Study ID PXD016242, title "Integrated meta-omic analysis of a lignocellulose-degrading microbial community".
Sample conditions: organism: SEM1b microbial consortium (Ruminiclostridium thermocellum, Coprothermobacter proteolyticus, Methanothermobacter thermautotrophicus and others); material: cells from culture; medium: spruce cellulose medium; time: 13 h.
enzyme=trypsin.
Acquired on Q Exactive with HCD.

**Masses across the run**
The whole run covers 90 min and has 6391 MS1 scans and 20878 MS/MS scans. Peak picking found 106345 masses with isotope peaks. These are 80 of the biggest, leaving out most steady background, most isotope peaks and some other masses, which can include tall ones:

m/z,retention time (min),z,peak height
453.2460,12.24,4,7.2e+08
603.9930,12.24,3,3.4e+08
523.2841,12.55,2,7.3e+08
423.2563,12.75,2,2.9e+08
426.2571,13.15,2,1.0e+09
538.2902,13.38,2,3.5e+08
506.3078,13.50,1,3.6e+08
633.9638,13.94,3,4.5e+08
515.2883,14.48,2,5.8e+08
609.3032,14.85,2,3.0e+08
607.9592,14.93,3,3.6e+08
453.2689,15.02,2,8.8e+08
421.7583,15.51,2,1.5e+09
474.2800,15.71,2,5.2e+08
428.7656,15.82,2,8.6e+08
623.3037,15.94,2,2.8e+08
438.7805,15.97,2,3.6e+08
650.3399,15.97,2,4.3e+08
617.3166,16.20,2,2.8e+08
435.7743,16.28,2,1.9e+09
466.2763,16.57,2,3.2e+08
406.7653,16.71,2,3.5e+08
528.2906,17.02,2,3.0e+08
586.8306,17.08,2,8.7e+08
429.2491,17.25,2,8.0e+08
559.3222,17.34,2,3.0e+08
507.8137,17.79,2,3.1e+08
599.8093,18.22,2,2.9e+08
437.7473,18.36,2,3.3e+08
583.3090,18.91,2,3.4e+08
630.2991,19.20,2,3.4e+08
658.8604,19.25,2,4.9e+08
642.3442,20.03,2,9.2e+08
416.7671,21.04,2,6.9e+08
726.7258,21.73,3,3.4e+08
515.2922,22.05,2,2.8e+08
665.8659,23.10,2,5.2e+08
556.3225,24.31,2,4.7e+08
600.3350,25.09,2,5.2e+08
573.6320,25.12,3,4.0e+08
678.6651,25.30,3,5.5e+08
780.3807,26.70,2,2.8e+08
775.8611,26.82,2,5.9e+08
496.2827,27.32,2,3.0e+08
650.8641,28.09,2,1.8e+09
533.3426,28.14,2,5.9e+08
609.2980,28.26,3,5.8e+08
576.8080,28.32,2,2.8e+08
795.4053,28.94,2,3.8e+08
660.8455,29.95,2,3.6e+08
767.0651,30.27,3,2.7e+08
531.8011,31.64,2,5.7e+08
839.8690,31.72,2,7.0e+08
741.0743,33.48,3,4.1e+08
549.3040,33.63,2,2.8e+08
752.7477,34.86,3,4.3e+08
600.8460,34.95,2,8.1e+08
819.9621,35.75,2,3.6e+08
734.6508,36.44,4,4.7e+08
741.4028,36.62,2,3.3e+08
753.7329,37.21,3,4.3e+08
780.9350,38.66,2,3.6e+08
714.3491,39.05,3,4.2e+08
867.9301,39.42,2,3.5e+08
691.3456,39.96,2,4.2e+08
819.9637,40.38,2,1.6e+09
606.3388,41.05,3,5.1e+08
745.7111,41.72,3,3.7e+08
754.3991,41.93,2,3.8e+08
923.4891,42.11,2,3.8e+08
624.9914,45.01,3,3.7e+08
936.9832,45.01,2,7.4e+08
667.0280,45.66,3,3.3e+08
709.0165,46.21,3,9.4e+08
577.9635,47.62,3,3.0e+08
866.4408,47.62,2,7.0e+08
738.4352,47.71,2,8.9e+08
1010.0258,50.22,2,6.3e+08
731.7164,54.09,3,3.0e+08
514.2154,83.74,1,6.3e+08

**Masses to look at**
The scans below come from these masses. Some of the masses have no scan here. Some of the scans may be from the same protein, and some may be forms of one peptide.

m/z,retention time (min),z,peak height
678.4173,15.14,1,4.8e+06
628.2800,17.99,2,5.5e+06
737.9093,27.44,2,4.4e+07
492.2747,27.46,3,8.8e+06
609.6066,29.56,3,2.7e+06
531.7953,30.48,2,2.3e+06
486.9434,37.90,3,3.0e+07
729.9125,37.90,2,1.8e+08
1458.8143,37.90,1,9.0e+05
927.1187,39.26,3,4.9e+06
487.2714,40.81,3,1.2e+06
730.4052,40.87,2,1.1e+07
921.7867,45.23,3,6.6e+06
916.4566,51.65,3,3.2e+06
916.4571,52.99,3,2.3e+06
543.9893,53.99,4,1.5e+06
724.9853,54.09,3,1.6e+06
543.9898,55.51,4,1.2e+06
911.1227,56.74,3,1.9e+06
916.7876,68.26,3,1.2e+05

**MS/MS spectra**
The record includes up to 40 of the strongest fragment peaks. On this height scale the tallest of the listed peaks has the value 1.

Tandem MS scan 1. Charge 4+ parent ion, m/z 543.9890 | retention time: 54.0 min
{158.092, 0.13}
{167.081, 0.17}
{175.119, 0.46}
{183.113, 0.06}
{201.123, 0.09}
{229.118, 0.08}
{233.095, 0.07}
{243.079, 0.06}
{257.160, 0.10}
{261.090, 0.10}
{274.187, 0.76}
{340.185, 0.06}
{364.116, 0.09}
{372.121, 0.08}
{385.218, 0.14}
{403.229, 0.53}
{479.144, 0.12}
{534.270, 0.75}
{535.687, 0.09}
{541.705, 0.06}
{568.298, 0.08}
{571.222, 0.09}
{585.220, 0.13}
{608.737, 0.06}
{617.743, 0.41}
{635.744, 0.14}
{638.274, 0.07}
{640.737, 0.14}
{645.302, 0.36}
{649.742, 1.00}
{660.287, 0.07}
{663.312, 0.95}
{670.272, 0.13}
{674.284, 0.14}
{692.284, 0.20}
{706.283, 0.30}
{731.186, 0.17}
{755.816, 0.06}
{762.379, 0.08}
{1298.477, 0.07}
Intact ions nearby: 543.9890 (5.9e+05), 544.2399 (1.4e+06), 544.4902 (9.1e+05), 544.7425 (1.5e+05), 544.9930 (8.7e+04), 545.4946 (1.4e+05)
Rank 1: TDM(ox)VDDPELVELVEMEVR + a calcium ion in place of two protons (+37.947 Da) (site open)
Probability correct: 0.90
Peaks accounted for: 158.092 y1-NH3, 175.119 y1, 201.123 internal VE-CO, 229.118 internal VE, 233.095 internal EM-CO, 243.079 internal EM-H2O, 257.160 y2-NH3, 261.090 internal EM, 274.187 y2, 340.185 internal PEL, 364.116 b3, 385.218 y3-H2O, 403.229 y3, 534.270 y4, 568.298 internal PELVE, 645.302 y5-H2O, 663.312 y5, 731.186 b6, 762.379 y6, 1298.477 b11

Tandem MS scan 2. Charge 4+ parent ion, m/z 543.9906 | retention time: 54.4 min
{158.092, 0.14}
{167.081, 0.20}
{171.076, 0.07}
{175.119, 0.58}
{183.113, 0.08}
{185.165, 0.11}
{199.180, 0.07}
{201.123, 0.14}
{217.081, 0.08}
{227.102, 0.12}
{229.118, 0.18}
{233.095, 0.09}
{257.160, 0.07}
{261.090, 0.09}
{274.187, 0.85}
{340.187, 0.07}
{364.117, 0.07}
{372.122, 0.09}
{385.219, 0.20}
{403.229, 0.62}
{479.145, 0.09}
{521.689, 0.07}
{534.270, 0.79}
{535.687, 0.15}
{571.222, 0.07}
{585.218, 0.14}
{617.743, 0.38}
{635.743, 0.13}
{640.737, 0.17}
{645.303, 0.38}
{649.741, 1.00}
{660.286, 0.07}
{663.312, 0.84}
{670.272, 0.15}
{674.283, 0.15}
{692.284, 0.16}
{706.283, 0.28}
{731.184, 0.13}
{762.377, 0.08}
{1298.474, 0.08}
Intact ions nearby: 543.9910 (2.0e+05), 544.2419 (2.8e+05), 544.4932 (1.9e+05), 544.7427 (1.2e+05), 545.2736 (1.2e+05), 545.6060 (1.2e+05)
The same precursor as scan 1 and at about the same time. Shared peaks include scan 1's b6, b11, y1, y2, y3, y4, y5 and y6.
Rank 1: TDM(ox)VDDPELVELVEMEVR plus a calcium ion in place of two protons (+37.947 Da), site not determined
Probability correct: 0.90
Peaks accounted for: 158.092 y1-NH3, 175.119 y1, 201.123 internal VE-CO, 217.081 b2, 227.102 internal PE, 229.118 internal VE, 233.095 internal EM-CO, 257.160 y2-NH3, 261.090 internal EM, 274.187 y2, 340.187 internal PEL, 364.117 b3, 385.219 y3-H2O, 403.229 y3, 534.270 y4, 645.303 y5-H2O, 663.312 y5, 731.184 b6, 762.377 y6, 1298.474 b11

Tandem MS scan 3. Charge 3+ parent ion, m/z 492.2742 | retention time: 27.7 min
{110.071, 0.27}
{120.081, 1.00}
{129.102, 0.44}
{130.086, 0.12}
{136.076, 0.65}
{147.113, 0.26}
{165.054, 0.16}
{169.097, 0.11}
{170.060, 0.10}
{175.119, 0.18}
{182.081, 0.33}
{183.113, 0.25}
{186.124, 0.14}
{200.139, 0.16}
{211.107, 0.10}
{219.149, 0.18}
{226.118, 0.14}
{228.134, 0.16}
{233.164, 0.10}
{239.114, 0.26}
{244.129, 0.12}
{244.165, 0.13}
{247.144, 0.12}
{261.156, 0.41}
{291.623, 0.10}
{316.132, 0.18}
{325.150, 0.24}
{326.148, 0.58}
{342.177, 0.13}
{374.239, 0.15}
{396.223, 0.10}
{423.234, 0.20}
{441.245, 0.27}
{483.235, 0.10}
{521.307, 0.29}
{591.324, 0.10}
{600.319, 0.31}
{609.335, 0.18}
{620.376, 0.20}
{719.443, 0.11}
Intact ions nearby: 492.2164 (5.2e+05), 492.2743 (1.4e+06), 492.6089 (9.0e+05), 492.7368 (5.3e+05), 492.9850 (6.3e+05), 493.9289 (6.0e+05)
Rank 1: QVNVPAM(ox)VVFINK
Probability correct: 0.99
Peaks accounted for: 120.081 F immonium, 129.102 y1-H2O, 130.086 y1-NH3, 147.113 y1, 169.097 internal PA, 200.139 a2, 211.107 b2-NH3, 219.149 internal VF-CO, 228.134 b2, 244.129 y2-NH3, 247.144 internal VF, 261.156 y2, 316.132 internal PAM(ox), 325.150 b3-NH3, 342.177 b3, 374.239 y3, 423.234 b4-H2O, 441.245 b4, 521.307 y4, 591.324 b6-H2O, 609.335 b6, 620.376 y5, 719.443 y6

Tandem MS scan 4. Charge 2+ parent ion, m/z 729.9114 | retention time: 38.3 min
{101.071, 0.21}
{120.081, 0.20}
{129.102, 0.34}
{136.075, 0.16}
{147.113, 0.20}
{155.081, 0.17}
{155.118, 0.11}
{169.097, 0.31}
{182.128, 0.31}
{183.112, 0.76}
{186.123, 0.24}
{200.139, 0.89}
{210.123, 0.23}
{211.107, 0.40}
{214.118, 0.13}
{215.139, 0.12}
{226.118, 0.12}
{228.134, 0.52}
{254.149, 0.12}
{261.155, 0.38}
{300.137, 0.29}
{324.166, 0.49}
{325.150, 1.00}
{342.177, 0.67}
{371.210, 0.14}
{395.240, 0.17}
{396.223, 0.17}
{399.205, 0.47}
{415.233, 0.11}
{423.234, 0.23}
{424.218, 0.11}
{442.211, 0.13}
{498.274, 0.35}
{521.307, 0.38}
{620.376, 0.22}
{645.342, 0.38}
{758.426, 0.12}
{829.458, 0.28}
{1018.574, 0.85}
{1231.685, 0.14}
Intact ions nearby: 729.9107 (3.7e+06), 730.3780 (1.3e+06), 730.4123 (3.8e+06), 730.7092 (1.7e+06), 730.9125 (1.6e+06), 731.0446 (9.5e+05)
Compared with scan 3, this peptide measures about 15.99 Da lighter. Recurring here: that scan's b2, b3, y1, y2, y4 and y5.
Rank 1: QVNVPAMVVFINK
Probability correct: 0.99
Peaks accounted for: 101.071 a1, 120.081 F immonium, 129.102 y1-H2O, 147.113 y1, 169.097 internal PA, 186.123 internal VN-CO, 200.139 a2, 210.123 b2-H2O, 211.107 b2-NH3, 214.118 internal VN, 228.134 b2, 261.155 y2, 300.137 internal PAM, 324.166 b3-H2O, 325.150 b3-NH3, 342.177 b3, 399.205 internal VPAM, 423.234 b4-H2O, 424.218 b4-NH3, 498.274 internal PAMVV, 521.307 y4, 620.376 y5, 645.342 internal PAMVVF, 1018.574 y9, 1231.685 y11

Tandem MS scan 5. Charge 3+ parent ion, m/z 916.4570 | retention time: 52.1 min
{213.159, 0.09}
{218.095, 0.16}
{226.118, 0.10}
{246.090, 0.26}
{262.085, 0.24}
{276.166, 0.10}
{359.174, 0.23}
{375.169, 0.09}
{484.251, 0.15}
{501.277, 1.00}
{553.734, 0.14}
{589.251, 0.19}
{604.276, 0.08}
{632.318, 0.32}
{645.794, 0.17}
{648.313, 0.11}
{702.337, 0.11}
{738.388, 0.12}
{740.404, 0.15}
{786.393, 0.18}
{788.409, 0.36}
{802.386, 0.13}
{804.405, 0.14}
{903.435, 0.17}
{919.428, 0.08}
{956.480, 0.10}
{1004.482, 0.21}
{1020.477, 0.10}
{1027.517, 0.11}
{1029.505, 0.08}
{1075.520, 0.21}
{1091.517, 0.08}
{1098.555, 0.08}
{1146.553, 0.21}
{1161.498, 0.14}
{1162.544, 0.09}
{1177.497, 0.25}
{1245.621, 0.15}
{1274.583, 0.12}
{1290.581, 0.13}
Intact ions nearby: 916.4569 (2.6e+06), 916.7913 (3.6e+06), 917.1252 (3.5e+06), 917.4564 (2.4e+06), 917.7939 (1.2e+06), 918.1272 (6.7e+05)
Rank 1: NM(ox)ITGAAQMDGAILVVAATDGVMPQTR
Probability correct: 0.95
Peaks accounted for: 213.159 internal LV, 226.118 internal PQ, 262.085 b2, 276.166 y2, 375.169 b3, 484.251 y4-NH3, 501.277 y4, 604.276 b6, 632.318 y5, 788.409 y7, 903.435 y8, 1004.482 y9, 1075.520 y10, 1146.553 y11, 1177.497 b12, 1245.621 y12, 1290.581 b13

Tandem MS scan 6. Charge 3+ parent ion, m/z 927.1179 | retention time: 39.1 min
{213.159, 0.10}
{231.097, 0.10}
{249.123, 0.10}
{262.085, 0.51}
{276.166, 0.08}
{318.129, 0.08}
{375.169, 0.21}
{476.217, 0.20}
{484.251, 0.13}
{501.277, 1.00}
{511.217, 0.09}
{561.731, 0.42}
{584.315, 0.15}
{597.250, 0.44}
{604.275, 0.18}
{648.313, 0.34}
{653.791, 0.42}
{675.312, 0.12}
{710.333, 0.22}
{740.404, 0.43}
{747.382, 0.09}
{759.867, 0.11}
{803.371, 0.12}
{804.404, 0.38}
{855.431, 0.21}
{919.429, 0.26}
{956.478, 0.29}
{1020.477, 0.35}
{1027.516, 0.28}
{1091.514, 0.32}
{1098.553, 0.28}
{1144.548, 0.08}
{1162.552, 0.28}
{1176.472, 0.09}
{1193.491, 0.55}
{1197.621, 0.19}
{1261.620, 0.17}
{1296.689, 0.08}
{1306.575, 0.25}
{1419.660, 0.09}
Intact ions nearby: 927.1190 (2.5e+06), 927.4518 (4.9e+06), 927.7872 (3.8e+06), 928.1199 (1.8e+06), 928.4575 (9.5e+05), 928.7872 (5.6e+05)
Rank 1: NMITGAAQM(diox)DGAILVVAATDGVM(ox)PQTR
Probability correct: 0.45
Other contenders: NM(diox)ITGAAQMDGAILVVAATDGVM(ox)PQTR - 0.35; other - 0.20
Peaks accounted for (best match): 213.159 internal LV, 276.166 y2, 484.251 y4-NH3, 501.277 y4, 584.315 y5-CH4SO, 648.313 y5, 740.404 y7-CH4SO, 747.382 y6, 804.404 y7, 855.431 y8-CH4SO, 919.429 y8, 956.478 y9-CH4SO, 1020.477 y9, 1027.516 y10-CH4SO, 1091.514 y10, 1098.553 y11-CH4SO, 1144.548 y11-H2O, 1162.552 y11, 1176.472 b12-NH3, 1193.491 b12, 1197.621 y12-CH4SO, 1261.620 y12, 1296.689 y13-CH4SO, 1306.575 b13, 1419.660 b14

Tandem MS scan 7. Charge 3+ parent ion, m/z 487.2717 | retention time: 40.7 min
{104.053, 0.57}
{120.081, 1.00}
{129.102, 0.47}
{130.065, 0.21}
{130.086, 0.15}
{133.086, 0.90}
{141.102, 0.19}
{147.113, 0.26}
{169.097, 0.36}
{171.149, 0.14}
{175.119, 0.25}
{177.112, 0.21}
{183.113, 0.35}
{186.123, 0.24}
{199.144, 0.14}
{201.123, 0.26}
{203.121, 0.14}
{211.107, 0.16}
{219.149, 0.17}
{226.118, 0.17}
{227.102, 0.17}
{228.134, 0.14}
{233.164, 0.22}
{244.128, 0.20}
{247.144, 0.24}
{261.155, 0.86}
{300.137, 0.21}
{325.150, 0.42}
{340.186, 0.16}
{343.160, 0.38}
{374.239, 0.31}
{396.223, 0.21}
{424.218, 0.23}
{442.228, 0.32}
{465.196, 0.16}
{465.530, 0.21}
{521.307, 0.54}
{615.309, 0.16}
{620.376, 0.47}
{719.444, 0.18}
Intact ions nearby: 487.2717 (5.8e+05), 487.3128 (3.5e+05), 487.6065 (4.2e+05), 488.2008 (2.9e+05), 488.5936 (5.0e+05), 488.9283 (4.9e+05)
Against scan 4, this peptide measures about 0.99 Da heavier. Shared peaks include that scan's b2, y1, y2, y4 and y5. Shifted by that mass: scan 4's b3 to 343.160.
Rank 1: QVN(deam)VPAMVVFINK
Probability correct: 0.55
Other contenders: Q(deam)VNVPAMVVFINK - 0.40
Peaks accounted for (best match): 104.053 M immonium, 120.081 F immonium, 129.102 y1-H2O, 130.086 y1-NH3, 141.102 internal PA-CO, 147.113 y1, 169.097 internal PA, 171.149 internal VV-CO, 199.144 internal VV, 211.107 b2-NH3, 219.149 internal VF-CO, 228.134 b2, 244.128 y2-NH3, 247.144 internal VF, 261.155 y2, 300.137 internal PAM, 325.150 b3-H2O, 343.160 b3, 374.239 y3, 424.218 b4-H2O, 442.228 b4, 521.307 y4, 620.376 y5, 719.444 y6

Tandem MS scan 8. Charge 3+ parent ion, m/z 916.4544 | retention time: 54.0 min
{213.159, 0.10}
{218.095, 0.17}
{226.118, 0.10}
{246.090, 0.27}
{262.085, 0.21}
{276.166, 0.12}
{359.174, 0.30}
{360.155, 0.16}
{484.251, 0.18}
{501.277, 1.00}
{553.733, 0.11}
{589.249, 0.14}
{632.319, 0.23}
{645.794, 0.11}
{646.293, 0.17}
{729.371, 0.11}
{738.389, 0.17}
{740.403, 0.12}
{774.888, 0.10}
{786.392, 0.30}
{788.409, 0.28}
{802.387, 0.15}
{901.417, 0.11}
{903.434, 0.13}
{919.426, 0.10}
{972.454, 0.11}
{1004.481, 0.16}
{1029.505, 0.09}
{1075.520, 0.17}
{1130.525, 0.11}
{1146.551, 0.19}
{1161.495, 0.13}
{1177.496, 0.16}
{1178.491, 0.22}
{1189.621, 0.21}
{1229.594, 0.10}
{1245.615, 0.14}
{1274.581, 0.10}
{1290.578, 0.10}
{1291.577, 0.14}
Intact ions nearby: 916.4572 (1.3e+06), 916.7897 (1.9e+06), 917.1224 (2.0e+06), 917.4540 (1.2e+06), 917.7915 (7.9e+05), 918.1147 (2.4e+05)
Same precursor as scan 5, but 2 min later. A modification may sit on another residue here, which would move the fragments between the two sites. Recurring here: that scan's y4, y5, y7, y8, y9, y10, y11 and y12.
Rank 1: NMITGAAQM(ox)DGAILVVAATDGVMPQTR
Probability correct: 0.95
Peaks accounted for: 213.159 internal LV, 218.095 a2, 226.118 internal PQ, 246.090 b2, 276.166 y2, 359.174 b3, 484.251 y4-NH3, 501.277 y4, 632.319 y5, 788.409 y7, 903.434 y8, 1004.481 y9, 1075.520 y10, 1146.551 y11, 1177.496 b12, 1178.491 b12 M+1, 1245.615 y12, 1290.578 b13, 1291.577 b13 M+1

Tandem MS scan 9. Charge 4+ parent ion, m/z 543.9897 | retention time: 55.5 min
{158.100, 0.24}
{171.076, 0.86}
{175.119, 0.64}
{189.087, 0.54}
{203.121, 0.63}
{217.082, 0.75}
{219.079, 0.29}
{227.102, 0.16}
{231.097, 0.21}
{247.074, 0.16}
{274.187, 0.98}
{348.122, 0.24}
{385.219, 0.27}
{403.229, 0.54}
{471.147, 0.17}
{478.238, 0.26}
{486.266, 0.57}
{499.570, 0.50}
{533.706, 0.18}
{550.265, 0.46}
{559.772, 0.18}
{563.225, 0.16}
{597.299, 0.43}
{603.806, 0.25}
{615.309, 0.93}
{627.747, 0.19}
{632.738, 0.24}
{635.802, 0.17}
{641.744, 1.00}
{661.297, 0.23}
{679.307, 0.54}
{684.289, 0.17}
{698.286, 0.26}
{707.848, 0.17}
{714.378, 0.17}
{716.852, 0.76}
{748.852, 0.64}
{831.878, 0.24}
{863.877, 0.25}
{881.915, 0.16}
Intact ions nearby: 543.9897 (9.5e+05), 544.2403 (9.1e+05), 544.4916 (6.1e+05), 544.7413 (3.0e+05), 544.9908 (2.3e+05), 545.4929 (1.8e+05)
Rank 1: no confident match

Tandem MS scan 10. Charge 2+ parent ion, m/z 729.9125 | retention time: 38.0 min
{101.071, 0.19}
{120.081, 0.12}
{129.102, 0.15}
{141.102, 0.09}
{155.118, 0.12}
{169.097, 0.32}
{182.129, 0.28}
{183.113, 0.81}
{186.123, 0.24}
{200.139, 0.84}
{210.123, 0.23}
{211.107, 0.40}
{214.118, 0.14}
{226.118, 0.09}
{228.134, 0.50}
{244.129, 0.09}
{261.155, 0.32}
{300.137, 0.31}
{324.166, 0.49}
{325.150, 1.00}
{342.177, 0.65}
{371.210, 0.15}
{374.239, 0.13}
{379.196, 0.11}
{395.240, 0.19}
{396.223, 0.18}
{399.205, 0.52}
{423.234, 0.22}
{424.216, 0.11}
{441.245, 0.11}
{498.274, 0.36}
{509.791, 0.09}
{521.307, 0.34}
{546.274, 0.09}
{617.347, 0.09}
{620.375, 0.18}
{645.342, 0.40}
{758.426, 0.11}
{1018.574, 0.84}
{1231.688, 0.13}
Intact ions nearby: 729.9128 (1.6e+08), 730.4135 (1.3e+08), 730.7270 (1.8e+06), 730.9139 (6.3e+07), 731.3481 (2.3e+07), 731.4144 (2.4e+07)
Same precursor as scan 4 and at about the same time. Recurring here: that scan's b2, b3, y2, y4, y5, y9 and y11.
Rank 1: QVNVPAMVVFINK
Probability correct: 0.99
Peaks accounted for: 101.071 a1, 120.081 F immonium, 129.102 y1-H2O, 141.102 internal PA-CO, 169.097 internal PA, 186.123 internal VN-CO, 200.139 a2, 210.123 b2-H2O, 211.107 b2-NH3, 214.118 internal VN, 228.134 b2, 244.129 y2-NH3, 261.155 y2, 300.137 internal PAM, 324.166 b3-H2O, 325.150 b3-NH3, 342.177 b3, 374.239 y3, 399.205 internal VPAM, 423.234 b4-H2O, 424.216 b4-NH3, 441.245 b4, 498.274 internal PAMVV, 509.791 y9²⁺, 521.307 y4, 620.375 y5, 645.342 internal PAMVVF, 1018.574 y9, 1231.688 y11

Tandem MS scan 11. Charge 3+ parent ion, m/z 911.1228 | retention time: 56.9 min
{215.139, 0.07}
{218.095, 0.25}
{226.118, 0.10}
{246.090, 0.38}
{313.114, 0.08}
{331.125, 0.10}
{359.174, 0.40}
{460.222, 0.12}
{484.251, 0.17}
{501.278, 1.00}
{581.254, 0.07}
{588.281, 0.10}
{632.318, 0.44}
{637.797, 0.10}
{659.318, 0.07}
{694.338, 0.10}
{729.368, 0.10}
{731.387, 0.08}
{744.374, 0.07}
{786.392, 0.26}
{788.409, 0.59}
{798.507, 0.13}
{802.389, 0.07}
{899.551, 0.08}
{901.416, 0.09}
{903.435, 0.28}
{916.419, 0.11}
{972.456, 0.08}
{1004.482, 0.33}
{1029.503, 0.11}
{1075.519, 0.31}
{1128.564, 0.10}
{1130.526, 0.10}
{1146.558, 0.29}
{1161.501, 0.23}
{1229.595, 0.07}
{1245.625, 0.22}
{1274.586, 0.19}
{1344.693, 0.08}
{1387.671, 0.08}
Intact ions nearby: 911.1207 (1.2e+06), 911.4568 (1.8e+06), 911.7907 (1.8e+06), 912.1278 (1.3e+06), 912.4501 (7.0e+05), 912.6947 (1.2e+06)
Relative to scan 8, the neutral mass is about 15.99 Da lighter. The peaks in common include that scan's y4, y5, y7, y8, y9, y10, y11 and y12. Moved by the same mass: that scan's b12 to 1161.501, b13 to 1274.586.
Rank 1: NMITGAAQMDGAILVVAATDGVMPQTR
Probability correct: 0.99
Peaks accounted for: 215.139 internal IT, 218.095 a2, 226.118 internal PQ, 246.090 b2, 359.174 b3, 460.222 b4, 484.251 y4-NH3, 501.278 y4, 588.281 b6, 632.318 y5, 659.318 b7, 731.387 y6, 788.409 y7, 903.435 y8, 1004.482 y9, 1075.519 y10, 1146.558 y11, 1161.501 b12, 1245.625 y12, 1274.586 b13, 1344.693 y13, 1387.671 b14

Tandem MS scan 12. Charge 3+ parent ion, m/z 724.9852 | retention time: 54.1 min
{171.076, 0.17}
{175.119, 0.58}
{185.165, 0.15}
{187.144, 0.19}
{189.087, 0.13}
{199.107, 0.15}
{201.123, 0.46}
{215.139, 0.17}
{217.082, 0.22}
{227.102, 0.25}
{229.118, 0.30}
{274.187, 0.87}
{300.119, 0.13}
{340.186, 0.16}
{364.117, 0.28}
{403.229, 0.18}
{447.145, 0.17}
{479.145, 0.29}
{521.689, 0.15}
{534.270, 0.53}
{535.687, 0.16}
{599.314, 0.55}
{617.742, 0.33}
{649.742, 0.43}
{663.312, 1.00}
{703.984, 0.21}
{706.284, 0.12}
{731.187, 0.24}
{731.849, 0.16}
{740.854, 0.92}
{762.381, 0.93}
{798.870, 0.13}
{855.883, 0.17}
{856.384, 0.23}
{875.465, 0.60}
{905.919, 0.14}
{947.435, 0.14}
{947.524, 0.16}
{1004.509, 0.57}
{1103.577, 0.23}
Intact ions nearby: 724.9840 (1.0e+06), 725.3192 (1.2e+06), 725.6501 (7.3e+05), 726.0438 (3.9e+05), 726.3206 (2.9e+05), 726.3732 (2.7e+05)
Same neutral mass as scan 2, at another charge and at about the same time. A modification may sit on another residue here, which would move the fragments between the two sites. Shared peaks include scan 2's b3, b6, y1, y2, y3, y4, y5 and y6.
Rank 1: TDM(ox)VDDPELVELVEMEVR with a calcium ion in place of two protons (+37.947 Da) (unlocalised)
Probability correct: 0.90
Peaks accounted for: 175.119 y1, 189.087 a2, 199.107 internal PE-CO, 201.123 internal VE-CO, 217.082 b2, 227.102 internal PE, 229.118 internal VE, 274.187 y2, 300.119 b3-CH4SO, 340.186 internal PEL, 364.117 b3, 403.229 y3, 534.270 y4, 663.312 y5, 731.187 b6, 762.381 y6, 855.883 y14²⁺, 856.384 y14²⁺ M+1, 875.465 y7, 1004.509 y8, 1103.577 y9

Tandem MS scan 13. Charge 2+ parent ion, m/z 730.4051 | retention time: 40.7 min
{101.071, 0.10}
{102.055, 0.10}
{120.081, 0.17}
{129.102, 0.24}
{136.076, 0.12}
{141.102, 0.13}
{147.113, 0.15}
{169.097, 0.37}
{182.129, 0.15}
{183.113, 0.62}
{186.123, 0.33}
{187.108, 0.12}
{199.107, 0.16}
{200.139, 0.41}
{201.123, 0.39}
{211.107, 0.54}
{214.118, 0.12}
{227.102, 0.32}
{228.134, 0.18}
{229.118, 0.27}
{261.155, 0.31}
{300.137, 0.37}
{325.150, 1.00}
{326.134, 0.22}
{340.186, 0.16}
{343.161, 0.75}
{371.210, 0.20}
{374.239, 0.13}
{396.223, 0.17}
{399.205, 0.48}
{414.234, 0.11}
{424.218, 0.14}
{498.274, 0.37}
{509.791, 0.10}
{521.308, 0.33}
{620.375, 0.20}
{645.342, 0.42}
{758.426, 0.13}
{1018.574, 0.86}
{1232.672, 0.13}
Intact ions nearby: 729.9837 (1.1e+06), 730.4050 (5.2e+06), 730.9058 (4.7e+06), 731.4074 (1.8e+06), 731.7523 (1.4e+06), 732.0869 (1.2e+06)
Relative to scan 10, the neutral mass is about 0.99 Da heavier. Shared peaks include that scan's b2, y2, y3, y4, y5, y9 and y9²⁺. Shifted by that mass: that scan's b3 to 343.161, y11 to 1232.672.
Rank 1: QVN(deam)VPAMVVFINK
Probability correct: 0.55
Other contenders: Q(deam)VNVPAMVVFINK - 0.40
Peaks accounted for (best match): 101.071 a1, 120.081 F immonium, 129.102 y1-H2O, 141.102 internal PA-CO, 147.113 y1, 169.097 internal PA, 200.139 a2, 211.107 b2-NH3, 228.134 b2, 261.155 y2, 300.137 internal PAM, 325.150 b3-H2O, 326.134 b3-NH3, 343.161 b3, 374.239 y3, 399.205 internal VPAM, 424.218 b4-H2O, 498.274 internal PAMVV, 509.791 y9²⁺, 521.308 y4, 620.375 y5, 645.342 internal PAMVVF, 1018.574 y9, 1232.672 y11

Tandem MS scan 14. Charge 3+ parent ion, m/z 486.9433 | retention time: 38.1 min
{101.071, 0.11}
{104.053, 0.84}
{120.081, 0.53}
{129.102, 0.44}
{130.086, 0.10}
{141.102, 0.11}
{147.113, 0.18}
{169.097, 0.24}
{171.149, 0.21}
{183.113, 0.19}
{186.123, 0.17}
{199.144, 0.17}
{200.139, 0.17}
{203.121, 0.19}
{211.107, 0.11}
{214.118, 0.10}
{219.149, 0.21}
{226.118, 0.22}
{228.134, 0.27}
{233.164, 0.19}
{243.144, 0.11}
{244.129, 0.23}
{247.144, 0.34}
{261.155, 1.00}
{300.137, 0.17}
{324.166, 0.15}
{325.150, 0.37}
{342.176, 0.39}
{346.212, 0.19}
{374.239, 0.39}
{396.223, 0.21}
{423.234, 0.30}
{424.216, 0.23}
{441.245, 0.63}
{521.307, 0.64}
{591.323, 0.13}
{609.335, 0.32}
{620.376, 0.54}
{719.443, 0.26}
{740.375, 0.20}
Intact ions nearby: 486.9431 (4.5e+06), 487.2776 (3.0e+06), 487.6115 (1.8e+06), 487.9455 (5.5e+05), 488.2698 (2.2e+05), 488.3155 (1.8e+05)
Same neutral mass as scan 4, at another charge and at about the same time. Shared peaks include scan 4's b2, b3, y1, y2, y4 and y5.
Rank 1: QVNVPAMVVFINK
Probability correct: 0.99
Peaks accounted for: 101.071 a1, 104.053 M immonium, 120.081 F immonium, 129.102 y1-H2O, 130.086 y1-NH3, 141.102 internal PA-CO, 147.113 y1, 169.097 internal PA, 171.149 internal VV-CO, 186.123 internal VN-CO, 199.144 internal VV, 200.139 a2, 211.107 b2-NH3, 214.118 internal VN, 219.149 internal VF-CO, 228.134 b2, 243.144 y2-H2O, 244.129 y2-NH3, 247.144 internal VF, 261.155 y2, 300.137 internal PAM, 324.166 b3-H2O, 325.150 b3-NH3, 342.176 b3, 346.212 internal VVF, 374.239 y3, 423.234 b4-H2O, 424.216 b4-NH3, 441.245 b4, 521.307 y4, 591.323 b6-H2O, 609.335 b6, 620.376 y5, 719.443 y6, 740.375 b7

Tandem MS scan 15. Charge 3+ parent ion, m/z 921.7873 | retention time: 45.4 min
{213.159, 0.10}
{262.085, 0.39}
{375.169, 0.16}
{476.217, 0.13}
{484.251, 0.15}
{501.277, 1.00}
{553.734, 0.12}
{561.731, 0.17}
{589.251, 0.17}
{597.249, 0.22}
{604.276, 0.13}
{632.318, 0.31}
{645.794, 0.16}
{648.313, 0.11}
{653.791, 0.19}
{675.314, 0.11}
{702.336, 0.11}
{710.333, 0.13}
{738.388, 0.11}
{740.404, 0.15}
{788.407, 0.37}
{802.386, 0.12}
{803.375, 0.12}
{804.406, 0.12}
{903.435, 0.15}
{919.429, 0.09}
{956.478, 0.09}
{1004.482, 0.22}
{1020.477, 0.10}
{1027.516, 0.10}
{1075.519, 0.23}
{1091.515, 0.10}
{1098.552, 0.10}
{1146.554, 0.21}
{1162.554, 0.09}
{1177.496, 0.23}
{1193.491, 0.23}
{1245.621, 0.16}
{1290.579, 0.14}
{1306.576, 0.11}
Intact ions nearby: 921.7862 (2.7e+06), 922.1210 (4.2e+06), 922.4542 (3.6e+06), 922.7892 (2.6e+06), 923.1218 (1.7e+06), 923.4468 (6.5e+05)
Relative to scan 5, this peptide measures about 15.99 Da heavier. Recurring here: scan 5's y4, y5, y7, y8, y9, y10, y11 and y12. Moved by the same mass: that scan's b12 to 1193.491, b13 to 1306.576.
Rank 1: NM(ox)ITGAAQM(ox)DGAILVVAATDGVMPQTR
Probability correct: 0.99
Peaks accounted for: 213.159 internal LV, 262.085 b2, 375.169 b3, 476.217 b4, 484.251 y4-NH3, 501.277 y4, 604.276 b6, 632.318 y5, 675.314 b7, 788.407 y7, 803.375 b8, 903.435 y8, 1004.482 y9, 1075.519 y10, 1146.554 y11, 1193.491 b12, 1245.621 y12, 1306.576 b13

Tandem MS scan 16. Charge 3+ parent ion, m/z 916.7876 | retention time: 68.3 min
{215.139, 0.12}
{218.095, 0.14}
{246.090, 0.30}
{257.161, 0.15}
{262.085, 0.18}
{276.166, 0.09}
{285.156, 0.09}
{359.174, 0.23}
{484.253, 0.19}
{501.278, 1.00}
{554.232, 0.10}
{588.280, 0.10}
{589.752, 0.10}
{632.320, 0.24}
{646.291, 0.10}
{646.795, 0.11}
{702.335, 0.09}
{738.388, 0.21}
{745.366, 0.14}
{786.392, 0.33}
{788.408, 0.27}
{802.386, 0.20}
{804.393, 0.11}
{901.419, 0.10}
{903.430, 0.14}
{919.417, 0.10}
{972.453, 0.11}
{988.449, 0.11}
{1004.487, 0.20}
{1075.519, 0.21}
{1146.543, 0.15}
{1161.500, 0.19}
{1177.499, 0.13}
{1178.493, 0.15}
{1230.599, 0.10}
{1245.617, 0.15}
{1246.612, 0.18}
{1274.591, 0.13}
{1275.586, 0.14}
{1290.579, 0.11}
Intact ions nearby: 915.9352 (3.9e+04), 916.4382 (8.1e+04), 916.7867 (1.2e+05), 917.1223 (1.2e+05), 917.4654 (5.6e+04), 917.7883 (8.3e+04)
Rank 1: NMITGAAQM(ox)DGAILVVAATDGVMPQTR selected as M+1
Probability correct: 0.90
Peaks accounted for: 215.139 internal IT, 218.095 a2, 246.090 b2, 276.166 y2, 359.174 b3, 484.253 y4-NH3, 501.278 y4, 588.280 b6, 632.320 y5, 788.408 y7, 903.430 y8, 1004.487 y9, 1075.519 y10, 1177.499 b12, 1178.493 b12 M+1, 1245.617 y12, 1246.612 y12 M+1, 1290.579 b13

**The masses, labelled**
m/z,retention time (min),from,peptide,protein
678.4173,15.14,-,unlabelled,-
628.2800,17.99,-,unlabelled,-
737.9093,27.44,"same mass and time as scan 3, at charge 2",QVNVPAM(ox)VVFINK,tuf
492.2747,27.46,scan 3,QVNVPAM(ox)VVFINK,tuf
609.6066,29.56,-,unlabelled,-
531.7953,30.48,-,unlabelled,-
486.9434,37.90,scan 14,QVNVPAMVVFINK,tuf
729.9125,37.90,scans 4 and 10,QVNVPAMVVFINK,tuf
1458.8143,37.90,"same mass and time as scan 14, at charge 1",QVNVPAMVVFINK,tuf
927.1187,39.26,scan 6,NMITGAAQM(diox)DGAILVVAATDGVM(ox)PQTR (site uncertain),tuf
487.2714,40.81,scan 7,QVN(deam)VPAMVVFINK (site uncertain),tuf
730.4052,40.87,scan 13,QVN(deam)VPAMVVFINK (site uncertain),tuf
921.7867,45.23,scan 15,NM(ox)ITGAAQM(ox)DGAILVVAATDGVMPQTR,tuf
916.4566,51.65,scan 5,NM(ox)ITGAAQMDGAILVVAATDGVMPQTR,tuf
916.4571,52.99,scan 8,NMITGAAQM(ox)DGAILVVAATDGVMPQTR,tuf
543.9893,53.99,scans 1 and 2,"TDM(ox)VDDPELVELVEMEVR, carrying a calcium ion in place of two protons (+37.947 Da) at an undetermined site",tuf
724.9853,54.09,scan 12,"TDM(ox)VDDPELVELVEMEVR plus a calcium ion in place of two protons (+37.947 Da), site not determined",tuf
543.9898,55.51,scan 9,unlabelled,-
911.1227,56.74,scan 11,NMITGAAQMDGAILVVAATDGVMPQTR,tuf
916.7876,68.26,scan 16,NMITGAAQM(ox)DGAILVVAATDGVMPQTR selected as M+1,tuf

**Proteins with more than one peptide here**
- Scans 1, 2, 3, 4, 5, 6, 7, 8, 10, 11, 12, 13, 14, 15 and 16: 3 peptides of Elongation factor Tu (tuf, B5Y989, Coprothermobacter proteolyticus). These scans cover residues 91-117 and 125-155 of its 405 residues.